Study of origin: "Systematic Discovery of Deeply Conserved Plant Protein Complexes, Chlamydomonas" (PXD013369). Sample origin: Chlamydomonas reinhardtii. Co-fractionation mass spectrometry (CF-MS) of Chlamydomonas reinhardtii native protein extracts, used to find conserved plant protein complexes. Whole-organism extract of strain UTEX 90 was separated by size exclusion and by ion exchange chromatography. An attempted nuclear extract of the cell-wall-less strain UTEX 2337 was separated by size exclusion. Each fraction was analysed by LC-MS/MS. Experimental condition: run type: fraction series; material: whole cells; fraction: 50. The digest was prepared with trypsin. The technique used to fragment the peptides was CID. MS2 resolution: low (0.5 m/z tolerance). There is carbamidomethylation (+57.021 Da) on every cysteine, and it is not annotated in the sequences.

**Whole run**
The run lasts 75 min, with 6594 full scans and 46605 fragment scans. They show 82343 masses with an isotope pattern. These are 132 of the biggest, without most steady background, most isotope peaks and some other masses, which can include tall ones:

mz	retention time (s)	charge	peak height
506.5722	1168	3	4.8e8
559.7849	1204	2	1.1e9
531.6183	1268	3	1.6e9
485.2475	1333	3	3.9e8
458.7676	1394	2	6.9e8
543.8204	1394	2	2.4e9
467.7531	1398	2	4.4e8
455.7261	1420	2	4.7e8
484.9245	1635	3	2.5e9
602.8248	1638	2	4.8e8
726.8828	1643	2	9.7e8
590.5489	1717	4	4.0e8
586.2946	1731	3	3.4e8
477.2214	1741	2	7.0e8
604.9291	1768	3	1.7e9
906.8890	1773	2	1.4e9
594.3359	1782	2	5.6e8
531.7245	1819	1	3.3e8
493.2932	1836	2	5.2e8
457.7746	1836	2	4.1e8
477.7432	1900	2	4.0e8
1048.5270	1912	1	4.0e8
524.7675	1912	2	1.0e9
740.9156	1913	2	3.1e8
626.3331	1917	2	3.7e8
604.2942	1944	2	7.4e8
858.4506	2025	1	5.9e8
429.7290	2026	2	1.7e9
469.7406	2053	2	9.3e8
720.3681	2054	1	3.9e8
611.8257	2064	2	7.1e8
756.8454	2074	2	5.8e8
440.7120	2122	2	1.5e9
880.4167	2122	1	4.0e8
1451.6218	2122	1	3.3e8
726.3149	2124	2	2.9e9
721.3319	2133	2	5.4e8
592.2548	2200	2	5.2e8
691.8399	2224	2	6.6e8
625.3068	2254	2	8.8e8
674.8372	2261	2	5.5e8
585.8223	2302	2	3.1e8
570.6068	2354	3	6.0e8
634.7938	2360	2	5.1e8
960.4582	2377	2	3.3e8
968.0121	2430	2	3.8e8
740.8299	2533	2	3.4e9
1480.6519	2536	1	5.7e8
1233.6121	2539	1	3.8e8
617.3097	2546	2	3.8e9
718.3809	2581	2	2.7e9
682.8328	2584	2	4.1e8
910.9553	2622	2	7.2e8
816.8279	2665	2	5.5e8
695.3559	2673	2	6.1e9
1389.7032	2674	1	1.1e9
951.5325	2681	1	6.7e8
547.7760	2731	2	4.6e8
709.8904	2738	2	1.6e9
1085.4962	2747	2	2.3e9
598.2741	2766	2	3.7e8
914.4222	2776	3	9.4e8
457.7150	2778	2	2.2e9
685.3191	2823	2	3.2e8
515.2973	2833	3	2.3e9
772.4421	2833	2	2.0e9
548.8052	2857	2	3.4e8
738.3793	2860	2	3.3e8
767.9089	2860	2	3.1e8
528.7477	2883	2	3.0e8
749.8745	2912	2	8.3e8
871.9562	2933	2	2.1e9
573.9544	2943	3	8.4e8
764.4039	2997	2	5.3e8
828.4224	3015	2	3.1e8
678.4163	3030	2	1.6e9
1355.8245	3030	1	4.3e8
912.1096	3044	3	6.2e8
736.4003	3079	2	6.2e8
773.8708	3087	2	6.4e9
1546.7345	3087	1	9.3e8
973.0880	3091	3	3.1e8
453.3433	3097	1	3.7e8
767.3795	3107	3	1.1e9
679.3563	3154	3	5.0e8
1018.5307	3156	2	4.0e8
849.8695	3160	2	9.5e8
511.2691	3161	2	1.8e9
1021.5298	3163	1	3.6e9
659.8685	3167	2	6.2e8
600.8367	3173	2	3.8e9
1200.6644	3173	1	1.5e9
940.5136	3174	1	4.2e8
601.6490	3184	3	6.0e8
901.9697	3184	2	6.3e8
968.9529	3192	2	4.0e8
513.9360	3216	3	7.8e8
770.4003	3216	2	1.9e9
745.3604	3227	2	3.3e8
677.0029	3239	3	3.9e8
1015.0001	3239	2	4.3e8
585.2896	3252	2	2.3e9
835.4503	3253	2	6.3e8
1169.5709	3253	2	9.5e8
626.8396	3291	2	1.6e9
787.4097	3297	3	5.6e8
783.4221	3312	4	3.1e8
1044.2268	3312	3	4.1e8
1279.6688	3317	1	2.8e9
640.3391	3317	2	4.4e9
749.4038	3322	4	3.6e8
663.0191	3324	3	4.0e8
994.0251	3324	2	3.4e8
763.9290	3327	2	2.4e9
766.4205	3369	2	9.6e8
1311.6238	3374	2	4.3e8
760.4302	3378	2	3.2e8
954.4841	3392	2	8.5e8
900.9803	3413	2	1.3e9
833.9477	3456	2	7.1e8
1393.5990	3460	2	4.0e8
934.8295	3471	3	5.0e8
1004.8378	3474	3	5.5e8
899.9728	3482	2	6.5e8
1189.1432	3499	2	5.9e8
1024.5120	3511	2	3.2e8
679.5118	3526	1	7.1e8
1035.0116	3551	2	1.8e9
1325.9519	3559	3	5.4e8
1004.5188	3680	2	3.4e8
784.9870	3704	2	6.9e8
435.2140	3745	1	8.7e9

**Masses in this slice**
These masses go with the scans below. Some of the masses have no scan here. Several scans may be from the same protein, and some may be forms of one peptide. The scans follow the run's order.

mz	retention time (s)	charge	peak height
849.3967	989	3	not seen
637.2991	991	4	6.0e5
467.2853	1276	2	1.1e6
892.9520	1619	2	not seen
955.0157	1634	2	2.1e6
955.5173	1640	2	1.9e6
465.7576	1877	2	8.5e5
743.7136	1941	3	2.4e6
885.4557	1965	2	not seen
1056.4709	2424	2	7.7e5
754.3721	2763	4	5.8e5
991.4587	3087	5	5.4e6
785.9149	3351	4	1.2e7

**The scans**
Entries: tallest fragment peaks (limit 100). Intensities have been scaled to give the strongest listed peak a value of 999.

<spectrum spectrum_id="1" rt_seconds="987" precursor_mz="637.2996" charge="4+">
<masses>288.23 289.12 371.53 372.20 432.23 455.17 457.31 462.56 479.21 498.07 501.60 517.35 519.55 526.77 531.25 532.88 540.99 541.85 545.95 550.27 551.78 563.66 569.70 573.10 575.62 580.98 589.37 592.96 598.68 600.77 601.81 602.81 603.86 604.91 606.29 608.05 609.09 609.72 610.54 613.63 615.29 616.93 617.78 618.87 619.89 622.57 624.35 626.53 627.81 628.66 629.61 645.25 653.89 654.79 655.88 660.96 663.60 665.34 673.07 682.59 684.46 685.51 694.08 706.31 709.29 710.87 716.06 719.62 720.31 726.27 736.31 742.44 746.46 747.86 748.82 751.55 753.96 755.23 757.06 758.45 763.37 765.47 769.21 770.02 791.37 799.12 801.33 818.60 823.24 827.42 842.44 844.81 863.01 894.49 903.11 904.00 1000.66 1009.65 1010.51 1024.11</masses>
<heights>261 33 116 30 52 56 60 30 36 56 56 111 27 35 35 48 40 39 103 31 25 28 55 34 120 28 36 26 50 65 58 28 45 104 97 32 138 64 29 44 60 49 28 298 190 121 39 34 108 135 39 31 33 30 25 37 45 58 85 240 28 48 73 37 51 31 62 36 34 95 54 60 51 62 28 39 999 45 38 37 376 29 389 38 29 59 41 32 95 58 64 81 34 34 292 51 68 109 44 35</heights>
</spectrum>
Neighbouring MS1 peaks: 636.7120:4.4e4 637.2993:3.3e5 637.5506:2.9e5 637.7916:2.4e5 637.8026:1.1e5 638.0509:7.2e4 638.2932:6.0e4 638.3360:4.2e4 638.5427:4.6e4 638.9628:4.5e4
Assignment: IKEEDDEGEDQPKPGHPNQDLR, very high, 99%
Peak annotations: 288.23 y2, 517.35 y9 2+, 531.25 y4, 615.29 b5, 726.27 y19 3+, 753.96 b20 3+, 763.37 y20-H2O 3+ or y20-NH3 3+, 769.21 y20 3+, 844.81 y15 2+, 903.11 b16 2+

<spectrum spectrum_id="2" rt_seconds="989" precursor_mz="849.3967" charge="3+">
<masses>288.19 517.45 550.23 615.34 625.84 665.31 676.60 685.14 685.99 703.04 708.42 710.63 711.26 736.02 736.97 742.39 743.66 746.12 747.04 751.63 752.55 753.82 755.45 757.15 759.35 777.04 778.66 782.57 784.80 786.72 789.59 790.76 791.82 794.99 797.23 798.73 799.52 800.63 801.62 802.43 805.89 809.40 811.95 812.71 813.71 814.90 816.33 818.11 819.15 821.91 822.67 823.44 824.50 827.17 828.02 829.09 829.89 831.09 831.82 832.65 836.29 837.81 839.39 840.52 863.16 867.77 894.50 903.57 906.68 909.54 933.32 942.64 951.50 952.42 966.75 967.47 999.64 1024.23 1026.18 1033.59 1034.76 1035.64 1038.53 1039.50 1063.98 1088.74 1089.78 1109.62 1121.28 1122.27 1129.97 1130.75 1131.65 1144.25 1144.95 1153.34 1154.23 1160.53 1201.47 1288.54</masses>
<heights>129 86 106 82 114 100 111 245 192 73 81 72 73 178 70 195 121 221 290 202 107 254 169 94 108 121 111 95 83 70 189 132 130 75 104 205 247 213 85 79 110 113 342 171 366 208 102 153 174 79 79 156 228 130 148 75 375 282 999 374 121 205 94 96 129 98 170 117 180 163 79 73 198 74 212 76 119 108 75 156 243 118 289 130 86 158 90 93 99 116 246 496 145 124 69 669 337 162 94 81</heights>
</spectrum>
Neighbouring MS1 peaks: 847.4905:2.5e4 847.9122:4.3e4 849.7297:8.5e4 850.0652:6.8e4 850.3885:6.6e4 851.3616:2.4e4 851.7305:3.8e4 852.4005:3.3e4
Same neutral mass as scan 1, at another charge and at about the same time. Shared peaks include scan 1's b5, y2 and y9 2+.
Assignment: IKEEDDEGEDQPKPGHPNQDLR, very high, 98%
Peak annotations: 288.19 y2, 517.45 y9 2+, 615.34 b5, 742.39 y6, 751.63 y13 2+, 811.95 y21 3+, 942.64 b17-H2O 2+, 951.50 b17 2+, 966.75 y17 2+, 1024.23 y18 2+, 1033.59 y9, 1088.74 y19 2+, 1129.97 b20 2+, 1153.34 y20 2+, 1160.53 b10, 1288.54 b11

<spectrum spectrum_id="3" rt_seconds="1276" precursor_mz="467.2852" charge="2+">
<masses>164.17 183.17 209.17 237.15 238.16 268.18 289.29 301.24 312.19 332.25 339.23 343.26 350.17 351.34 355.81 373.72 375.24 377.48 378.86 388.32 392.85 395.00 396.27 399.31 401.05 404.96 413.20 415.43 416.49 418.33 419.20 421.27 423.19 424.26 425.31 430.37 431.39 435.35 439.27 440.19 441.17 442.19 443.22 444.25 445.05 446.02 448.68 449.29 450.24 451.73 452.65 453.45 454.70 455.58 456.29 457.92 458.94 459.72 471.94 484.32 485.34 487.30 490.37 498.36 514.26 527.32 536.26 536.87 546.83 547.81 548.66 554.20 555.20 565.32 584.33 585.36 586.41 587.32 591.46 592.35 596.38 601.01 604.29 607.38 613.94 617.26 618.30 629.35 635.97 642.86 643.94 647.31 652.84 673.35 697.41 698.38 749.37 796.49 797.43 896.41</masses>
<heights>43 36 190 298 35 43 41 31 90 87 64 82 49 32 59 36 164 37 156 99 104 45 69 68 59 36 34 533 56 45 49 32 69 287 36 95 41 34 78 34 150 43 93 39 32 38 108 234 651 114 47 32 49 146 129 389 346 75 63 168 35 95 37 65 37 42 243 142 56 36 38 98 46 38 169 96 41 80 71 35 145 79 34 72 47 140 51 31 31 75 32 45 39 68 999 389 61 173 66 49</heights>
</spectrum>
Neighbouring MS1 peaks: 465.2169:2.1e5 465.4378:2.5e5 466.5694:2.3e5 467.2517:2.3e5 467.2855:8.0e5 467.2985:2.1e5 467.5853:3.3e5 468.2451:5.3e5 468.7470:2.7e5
Assignment: HVLQLPAR, very high, 99%
Peak annotations: 209.17 a2, 237.15 b2, 332.25 b3-H2O, 343.26 y3, 350.17 b3, 439.27 y4-NH3, 450.24 a4, 456.29 y4, 457.92 precursor-H2O 2+, 584.33 y5, 697.41 y6, 698.38 y6 M+1, 796.49 y7, 797.43 y7 M+1

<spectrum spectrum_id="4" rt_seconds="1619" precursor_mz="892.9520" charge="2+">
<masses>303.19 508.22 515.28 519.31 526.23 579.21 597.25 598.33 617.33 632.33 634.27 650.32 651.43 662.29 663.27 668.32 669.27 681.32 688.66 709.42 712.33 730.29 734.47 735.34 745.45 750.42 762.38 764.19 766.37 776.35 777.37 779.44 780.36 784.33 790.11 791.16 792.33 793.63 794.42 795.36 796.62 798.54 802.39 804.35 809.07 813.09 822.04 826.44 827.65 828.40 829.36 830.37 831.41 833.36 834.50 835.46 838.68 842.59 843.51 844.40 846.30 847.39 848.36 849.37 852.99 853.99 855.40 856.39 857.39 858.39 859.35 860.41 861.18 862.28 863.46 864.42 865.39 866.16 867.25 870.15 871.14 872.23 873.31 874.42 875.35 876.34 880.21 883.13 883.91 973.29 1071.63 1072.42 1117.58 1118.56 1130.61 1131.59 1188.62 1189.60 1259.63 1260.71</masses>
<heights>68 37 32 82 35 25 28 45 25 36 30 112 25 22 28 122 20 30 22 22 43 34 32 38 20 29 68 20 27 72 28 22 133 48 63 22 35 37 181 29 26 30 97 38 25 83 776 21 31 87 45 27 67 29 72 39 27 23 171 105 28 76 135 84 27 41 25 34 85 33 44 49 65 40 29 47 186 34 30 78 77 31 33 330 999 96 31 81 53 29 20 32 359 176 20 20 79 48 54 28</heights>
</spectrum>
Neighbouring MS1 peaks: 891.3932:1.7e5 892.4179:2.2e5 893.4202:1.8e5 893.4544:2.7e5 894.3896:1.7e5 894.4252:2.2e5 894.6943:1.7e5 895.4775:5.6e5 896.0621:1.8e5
Assignment: AAPGTGAAAPGAGAQLSM[Oxidation]AAK, moderate, 65%; else AAPGTGAAAP[Oxidation]GAGAQLSMAAK, very low, 20%
Peak annotations, assuming the first: 508.22 b7-H2O, 526.23 b7, 579.21 b8-H2O, 597.25 b8, 650.32 b9-H2O, 651.43 b9-H2O M+1, 668.32 b9, 669.27 b9 M+1, 794.42 a11, 804.35 b11-H2O, 813.09 y19-H2O 2+, 822.04 y19 2+, 857.39 y20 2+, 865.39 a12, 874.42 y9-H2O, 875.35 b12-H2O or y9-NH3, 1117.58 y12, 1118.56 y12 M+1, 1188.62 y13, 1189.60 y13 M+1, 1259.63 y14, 1260.71 y14 M+1

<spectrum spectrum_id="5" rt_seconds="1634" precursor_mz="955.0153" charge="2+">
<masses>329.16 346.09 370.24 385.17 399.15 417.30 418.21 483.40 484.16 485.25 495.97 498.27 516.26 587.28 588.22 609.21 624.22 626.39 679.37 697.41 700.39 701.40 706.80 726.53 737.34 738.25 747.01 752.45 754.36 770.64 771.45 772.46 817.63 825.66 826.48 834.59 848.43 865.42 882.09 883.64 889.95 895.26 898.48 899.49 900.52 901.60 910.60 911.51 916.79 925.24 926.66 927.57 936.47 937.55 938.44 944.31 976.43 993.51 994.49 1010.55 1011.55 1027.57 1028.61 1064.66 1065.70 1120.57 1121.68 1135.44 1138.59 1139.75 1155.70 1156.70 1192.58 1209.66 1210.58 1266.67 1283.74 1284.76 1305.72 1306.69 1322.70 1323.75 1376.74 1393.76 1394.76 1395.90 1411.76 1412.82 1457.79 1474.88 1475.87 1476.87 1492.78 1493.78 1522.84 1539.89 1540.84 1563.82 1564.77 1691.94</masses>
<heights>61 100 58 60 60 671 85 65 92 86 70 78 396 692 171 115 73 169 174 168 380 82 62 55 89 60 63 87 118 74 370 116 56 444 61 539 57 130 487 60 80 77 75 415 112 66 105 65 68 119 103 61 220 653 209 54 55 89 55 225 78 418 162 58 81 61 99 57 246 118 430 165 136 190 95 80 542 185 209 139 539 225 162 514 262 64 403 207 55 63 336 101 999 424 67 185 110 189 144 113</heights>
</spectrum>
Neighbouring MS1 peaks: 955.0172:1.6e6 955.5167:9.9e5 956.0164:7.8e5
Assignment: LQQQQQQQQALAVAQAK, very high, 99%
Peak annotations: 329.16 y3-NH3, 346.09 y3, 370.24 b3, 399.15 y4-H2O, 417.30 y4, 418.21 y4 M+1, 516.26 y5, 587.28 y6, 588.22 y6 M+1, 609.21 b5-NH3, 626.39 b5, 700.39 y7, 701.40 y7 M+1, 726.53 a6, 737.34 b6-NH3, 754.36 b6, 770.64 y14 2+, 771.45 y8, 772.46 y8 M+1, 834.59 y15 2+, 865.42 b7-NH3, 898.48 y16 2+, 899.49 y9, 900.52 y9 M+1, 993.51 b8-NH3, 994.49 b8-NH3 M+1, 1010.55 b8 or y10-NH3, 1027.57 y10, 1028.61 y10 M+1, 1120.57 b9-H2O, 1138.59 b9, 1139.75 b9 M+1, 1155.70 y11, 1156.70 y11 M+1, 1192.58 b10-NH3, 1209.66 b10, 1210.58 b10 M+1, 1266.67 y12-NH3, 1283.74 y12, 1284.76 y12 M+1, 1305.72 b11-NH3, 1306.69 b11-NH3 M+1, 1322.70 b11, 1323.75 b11 M+1, 1376.74 b12-NH3, 1393.76 b12, 1411.76 y13, 1412.82 y13 M+1, 1474.88 b13-H2O, 1492.78 b13, 1493.78 b13 M+1, 1522.84 y14-NH3, 1539.89 y14, 1540.84 y14 M+1, 1563.82 b14, 1564.77 b14 M+1, 1691.94 b15

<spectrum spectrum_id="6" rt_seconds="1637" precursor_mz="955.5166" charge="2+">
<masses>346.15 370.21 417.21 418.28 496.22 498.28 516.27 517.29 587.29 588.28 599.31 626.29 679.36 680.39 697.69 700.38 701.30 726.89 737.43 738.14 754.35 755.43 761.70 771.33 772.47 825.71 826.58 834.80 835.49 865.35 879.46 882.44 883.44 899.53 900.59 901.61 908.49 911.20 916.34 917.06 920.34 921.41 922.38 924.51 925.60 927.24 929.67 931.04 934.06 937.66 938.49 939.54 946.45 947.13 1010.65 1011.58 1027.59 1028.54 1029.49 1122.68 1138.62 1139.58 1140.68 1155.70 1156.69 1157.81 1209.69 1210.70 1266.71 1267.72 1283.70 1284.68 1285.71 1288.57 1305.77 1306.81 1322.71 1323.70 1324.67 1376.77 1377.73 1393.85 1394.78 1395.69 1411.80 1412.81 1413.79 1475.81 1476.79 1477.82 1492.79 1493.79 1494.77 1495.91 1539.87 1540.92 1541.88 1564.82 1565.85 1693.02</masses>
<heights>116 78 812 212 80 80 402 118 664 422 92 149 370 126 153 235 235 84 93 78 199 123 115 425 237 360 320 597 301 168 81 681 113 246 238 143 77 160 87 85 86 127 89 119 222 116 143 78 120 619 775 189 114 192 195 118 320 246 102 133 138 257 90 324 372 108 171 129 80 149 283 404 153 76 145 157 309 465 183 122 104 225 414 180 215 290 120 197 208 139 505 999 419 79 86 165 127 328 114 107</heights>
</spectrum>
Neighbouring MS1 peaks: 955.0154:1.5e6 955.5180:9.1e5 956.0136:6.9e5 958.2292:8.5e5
Assignment: LQQQQQ[Deamidated]QQQALAVAQAK, low, 45%; else LQQQQQQ[Deamidated]QQALAVAQAK, very low, 25%; else LQQQQQQQQ[Deamidated]ALAVAQAK, very low, 15%; else something unlisted, very low, 15%
Peak annotations, assuming the first: 346.15 y3, 370.21 b3, 417.21 y4, 418.28 y4 M+1, 498.28 b4, 516.27 y5, 517.29 y5 M+1, 587.29 y6, 626.29 b5, 700.38 y7, 737.43 b6-H2O, 771.33 y8, 772.47 y8 M+1, 834.80 y15 2+, 865.35 b7-H2O, 883.44 b7, 899.53 y9, 946.45 precursor-H2O 2+, 1027.59 y10, 1028.54 y10 M+1, 1138.62 y11-NH3, 1139.58 b9, 1140.68 b9 M+1, 1155.70 y11, 1267.72 y12-NH3, 1284.68 y12, 1285.71 y12 M+1, 1323.70 b11, 1324.67 b11 M+1, 1376.77 b12-H2O, 1377.73 b12-H2O M+1, 1394.78 b12, 1412.81 y13, 1413.79 y13 M+1, 1475.81 b13-H2O, 1476.79 b13-NH3, 1477.82 b13-NH3 M+1, 1493.79 b13, 1494.77 b13 M+1, 1540.92 y14, 1541.88 y14 M+1, 1564.82 b14, 1565.85 b14 M+1, 1693.02 b15

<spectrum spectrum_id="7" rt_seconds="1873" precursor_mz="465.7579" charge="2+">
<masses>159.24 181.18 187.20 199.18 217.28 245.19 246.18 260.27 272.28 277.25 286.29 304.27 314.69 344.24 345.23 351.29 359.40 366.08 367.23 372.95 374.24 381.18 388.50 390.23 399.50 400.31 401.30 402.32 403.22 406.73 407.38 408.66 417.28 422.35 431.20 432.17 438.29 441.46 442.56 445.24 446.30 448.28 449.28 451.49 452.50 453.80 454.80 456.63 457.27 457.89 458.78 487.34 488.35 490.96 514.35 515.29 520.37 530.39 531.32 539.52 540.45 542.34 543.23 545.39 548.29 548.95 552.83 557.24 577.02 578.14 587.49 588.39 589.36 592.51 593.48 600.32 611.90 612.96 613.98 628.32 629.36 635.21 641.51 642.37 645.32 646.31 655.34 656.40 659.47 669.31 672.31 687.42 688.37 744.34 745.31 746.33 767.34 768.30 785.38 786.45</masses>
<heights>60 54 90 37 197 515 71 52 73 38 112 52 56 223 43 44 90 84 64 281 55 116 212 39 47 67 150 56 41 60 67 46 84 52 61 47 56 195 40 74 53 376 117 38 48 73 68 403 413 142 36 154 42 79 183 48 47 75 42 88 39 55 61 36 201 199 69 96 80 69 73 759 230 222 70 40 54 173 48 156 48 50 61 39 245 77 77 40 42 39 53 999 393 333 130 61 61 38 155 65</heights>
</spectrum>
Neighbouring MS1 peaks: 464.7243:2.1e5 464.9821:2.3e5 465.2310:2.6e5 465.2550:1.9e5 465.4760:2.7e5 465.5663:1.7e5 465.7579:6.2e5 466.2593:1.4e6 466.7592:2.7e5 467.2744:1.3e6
Assignment: SVVMLEPR, very high, 99%
Peak annotations: 187.20 b2, 272.28 y2, 286.29 b3, 372.95 y6 2+, 401.30 y3, 402.32 y3 M+1, 417.28 b4, 456.63 precursor-H2O 2+, 514.35 y4, 515.29 y4 M+1, 530.39 b5, 628.32 y5-NH3, 629.36 y5-NH3 M+1, 645.32 y5, 646.31 y5 M+1, 659.47 b6, 744.34 y6, 745.31 y6 M+1

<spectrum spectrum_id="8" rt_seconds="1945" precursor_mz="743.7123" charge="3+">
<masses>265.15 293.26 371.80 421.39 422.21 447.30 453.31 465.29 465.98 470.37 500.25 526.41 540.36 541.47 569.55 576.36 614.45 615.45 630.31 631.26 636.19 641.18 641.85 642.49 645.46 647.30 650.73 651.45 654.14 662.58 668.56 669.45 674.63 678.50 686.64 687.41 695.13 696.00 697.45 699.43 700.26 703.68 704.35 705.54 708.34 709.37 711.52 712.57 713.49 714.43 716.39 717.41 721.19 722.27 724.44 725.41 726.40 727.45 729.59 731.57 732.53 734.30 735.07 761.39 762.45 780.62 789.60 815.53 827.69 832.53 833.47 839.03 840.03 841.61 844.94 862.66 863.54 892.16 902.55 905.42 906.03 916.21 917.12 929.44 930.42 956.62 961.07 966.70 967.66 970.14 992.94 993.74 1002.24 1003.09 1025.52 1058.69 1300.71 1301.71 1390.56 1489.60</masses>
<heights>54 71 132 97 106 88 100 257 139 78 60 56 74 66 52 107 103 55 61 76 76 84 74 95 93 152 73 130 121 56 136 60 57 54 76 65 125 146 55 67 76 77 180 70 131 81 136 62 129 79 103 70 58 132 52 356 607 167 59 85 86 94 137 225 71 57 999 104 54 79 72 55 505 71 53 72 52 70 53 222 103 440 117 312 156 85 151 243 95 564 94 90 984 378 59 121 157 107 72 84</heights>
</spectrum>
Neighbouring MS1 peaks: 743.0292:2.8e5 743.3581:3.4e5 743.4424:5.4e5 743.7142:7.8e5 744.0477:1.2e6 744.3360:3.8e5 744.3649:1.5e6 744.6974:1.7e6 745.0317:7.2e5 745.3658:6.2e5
Assignment: ILATPLHPGAAEEPAGGAEGASGR, very high, 99%
Peak annotations: 422.21 b8 2+, 447.30 y5, 465.29 y11 2+, 576.36 y6, 641.85 b13-H2O 2+, 647.30 y7, 668.56 y22 3+, 699.43 b14 2+, 704.35 y8, 705.54 y8 M+1, 735.07 b15 2+, 761.39 y9, 762.45 y9 M+1, 815.53 a8, 827.69 b18 2+, 832.53 y10, 892.16 b19 2+, 916.21 y20 2+, 929.44 y11, 930.42 y11 M+1, 966.70 y21 2+, 1002.24 y22 2+, 1058.69 y23 2+, 1300.71 b13, 1301.71 b13 M+1

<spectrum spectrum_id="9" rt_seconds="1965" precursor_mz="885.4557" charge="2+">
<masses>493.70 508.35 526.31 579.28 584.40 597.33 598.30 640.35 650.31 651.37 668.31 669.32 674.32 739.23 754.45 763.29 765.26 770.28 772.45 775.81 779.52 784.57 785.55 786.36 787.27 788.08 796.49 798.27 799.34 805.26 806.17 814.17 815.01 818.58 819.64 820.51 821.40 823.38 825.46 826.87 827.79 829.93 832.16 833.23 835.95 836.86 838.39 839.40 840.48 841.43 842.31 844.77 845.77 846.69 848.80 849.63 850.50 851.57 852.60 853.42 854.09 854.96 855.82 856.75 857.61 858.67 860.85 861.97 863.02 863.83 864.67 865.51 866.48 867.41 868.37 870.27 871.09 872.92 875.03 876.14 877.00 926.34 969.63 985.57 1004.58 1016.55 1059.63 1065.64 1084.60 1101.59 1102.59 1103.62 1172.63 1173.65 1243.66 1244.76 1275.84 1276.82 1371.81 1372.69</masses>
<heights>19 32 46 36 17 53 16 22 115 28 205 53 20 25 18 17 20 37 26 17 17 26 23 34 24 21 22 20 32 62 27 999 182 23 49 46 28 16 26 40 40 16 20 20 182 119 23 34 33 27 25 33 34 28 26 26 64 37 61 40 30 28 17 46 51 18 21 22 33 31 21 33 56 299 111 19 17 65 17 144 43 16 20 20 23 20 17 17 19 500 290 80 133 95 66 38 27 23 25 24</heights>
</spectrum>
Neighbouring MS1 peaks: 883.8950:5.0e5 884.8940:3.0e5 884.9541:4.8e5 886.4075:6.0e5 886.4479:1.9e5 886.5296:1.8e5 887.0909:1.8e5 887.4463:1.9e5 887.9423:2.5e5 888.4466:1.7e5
Assignment: AAPGTGAAAPGAGAQLSMAAK picked at isotope +1, high, 90%
Peak annotations: 508.35 b7-H2O, 526.31 b7, 579.28 b8-H2O, 597.33 b8, 598.30 b8 M+1, 640.35 a9, 650.31 b9-H2O, 668.31 b9, 669.32 b9 M+1, 814.17 y19 2+, 865.51 a12, 876.14 precursor-H2O 2+, 1004.58 y11, 1101.59 y12, 1102.59 y12 M+1, 1172.63 y13, 1173.65 y13 M+1, 1243.66 y14, 1371.81 y16, 1372.69 y16 M+1

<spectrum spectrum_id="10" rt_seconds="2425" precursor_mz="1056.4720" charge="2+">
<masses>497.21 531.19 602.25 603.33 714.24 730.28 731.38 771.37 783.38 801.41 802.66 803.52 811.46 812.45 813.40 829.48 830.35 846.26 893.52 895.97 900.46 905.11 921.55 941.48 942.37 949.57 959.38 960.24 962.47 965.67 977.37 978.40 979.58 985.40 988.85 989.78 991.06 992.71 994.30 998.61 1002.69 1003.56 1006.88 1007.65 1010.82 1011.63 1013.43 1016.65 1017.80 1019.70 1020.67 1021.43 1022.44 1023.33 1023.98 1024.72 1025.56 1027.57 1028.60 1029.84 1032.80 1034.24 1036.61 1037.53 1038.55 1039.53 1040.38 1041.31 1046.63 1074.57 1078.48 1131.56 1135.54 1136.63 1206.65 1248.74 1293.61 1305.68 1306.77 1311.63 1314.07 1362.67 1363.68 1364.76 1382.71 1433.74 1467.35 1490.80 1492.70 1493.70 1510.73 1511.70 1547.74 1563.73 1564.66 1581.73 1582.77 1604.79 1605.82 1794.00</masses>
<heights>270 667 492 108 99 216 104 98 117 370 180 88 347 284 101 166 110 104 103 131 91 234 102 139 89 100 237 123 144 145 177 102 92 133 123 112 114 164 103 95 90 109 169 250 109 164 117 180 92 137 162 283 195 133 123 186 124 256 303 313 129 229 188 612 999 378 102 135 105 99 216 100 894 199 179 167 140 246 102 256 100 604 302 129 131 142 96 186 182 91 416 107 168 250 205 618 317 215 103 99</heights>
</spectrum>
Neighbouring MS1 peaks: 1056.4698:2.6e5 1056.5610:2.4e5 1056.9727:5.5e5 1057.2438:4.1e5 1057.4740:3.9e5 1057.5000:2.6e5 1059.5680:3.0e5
Assignment: STDGFGGGAGGLGGGYAQAPDGSR, very high, 99%
Peak annotations: 531.19 y5, 602.25 y6, 603.33 y6 M+1, 730.28 y7, 731.38 y7 M+1, 783.38 y8-H2O, 801.41 y8, 905.11 y21 2+, 959.38 b12-H2O, 960.24 b12-H2O M+1, 962.47 y22 2+, 977.37 b12, 978.40 b12 M+1, 1021.43 y10, 1022.44 y10 M+1, 1078.48 y11, 1135.54 y12, 1136.63 y12 M+1, 1248.74 y13, 1293.61 b16-H2O, 1305.68 y14, 1306.77 y14 M+1, 1311.63 b16, 1362.67 y15, 1363.68 y15 M+1, 1382.71 b17, 1433.74 y16, 1490.80 y17, 1492.70 b18-H2O, 1510.73 b18, 1511.70 b18 M+1, 1547.74 y18, 1563.73 b19-H2O, 1581.73 b19, 1582.77 b19 M+1, 1604.79 y19, 1605.82 y19 M+1

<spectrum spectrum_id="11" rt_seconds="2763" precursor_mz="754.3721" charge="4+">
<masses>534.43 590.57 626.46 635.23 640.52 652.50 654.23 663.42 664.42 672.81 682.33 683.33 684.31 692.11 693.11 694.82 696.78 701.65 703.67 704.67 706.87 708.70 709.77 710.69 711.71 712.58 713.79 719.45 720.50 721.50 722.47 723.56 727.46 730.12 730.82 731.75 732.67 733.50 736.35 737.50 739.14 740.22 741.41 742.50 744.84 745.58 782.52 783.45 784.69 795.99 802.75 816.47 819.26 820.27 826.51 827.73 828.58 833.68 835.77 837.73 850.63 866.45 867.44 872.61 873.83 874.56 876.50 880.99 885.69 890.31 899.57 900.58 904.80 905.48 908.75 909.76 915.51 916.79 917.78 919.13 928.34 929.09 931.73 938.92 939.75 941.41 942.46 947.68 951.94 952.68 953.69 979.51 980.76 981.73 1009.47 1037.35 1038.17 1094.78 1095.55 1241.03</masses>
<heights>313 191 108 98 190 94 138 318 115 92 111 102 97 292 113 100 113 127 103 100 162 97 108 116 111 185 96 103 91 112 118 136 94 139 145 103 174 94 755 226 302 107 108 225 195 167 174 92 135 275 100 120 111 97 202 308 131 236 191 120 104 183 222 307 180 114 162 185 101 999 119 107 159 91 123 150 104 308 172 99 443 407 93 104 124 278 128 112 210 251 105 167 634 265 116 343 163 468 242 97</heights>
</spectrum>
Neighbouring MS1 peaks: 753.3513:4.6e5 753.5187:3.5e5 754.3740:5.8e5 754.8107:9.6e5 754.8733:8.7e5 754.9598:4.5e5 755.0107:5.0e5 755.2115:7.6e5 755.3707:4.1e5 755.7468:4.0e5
Assignment: YPATHLVPSAAAPGHVYVAGLDYECAAGR picked at isotope +1, very high, 99%
Peak annotations: 534.43 y5, 663.42 y6, 664.42 y6 M+1, 736.35 b15 2+, 782.52 b7, 783.45 b7 M+1, 826.51 y7, 827.73 b24 3+, 916.79 b18 2+, 928.34 b27 3+, 941.41 y8, 942.46 y8 M+1, 980.76 b20 2+, 1037.35 b21 2+, 1094.78 b22 2+

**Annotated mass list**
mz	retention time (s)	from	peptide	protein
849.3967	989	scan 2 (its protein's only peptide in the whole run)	IKEEDDEGEDQPKPGHPNQDLR	Phosphodiesterase (A0A2K3DKM3) (rests on one peptide)
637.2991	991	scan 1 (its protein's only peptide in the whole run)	IKEEDDEGEDQPKPGHPNQDLR	Phosphodiesterase (A0A2K3DKM3) (rests on one peptide)
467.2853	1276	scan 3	HVLQLPAR	Uncharacterized protein (A0A2K3D6E0)
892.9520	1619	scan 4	AAPGTGAAAPGAGAQLSM[Oxidation]AAK (site uncertain)	Uncharacterized protein (A0A2K3DI87)
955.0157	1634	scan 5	LQQQQQQQQALAVAQAK	Uncharacterized protein (A0A2K3DI87)
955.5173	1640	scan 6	LQQQQQ[Deamidated]QQQALAVAQAK (uncertain)	Uncharacterized protein (A0A2K3DI87)
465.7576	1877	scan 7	SVVMLEPR	Uncharacterized protein (A0A2K3D6E0)
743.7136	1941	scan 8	ILATPLHPGAAEEPAGGAEGASGR	Uncharacterized protein (A0A2K3D6E0)
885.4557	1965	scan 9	AAPGTGAAAPGAGAQLSMAAK picked at isotope +1	Uncharacterized protein (A0A2K3DI87)
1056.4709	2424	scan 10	STDGFGGGAGGLGGGYAQAPDGSR	Uncharacterized protein (A0A2K3DI87)
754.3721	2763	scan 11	YPATHLVPSAAAPGHVYVAGLDYECAAGR picked at isotope +1	Uncharacterized protein (A0A2K3D6E0)
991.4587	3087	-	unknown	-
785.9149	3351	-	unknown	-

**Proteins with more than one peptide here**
- Scans 3, 7, 8 and 11: 4 peptides of Uncharacterized protein (CHLRE_12g548350v5, A0A2K3D6E0). These scans cover residues 55-86, 237-244 and 258-286 of its 400 residues.
- Scans 4, 5, 6, 9 and 10: 3 peptides of Uncharacterized protein (CHLRE_08g384150v5, A0A2K3DI87). These scans cover residues 516-539 and 801-838 of its 1067 residues.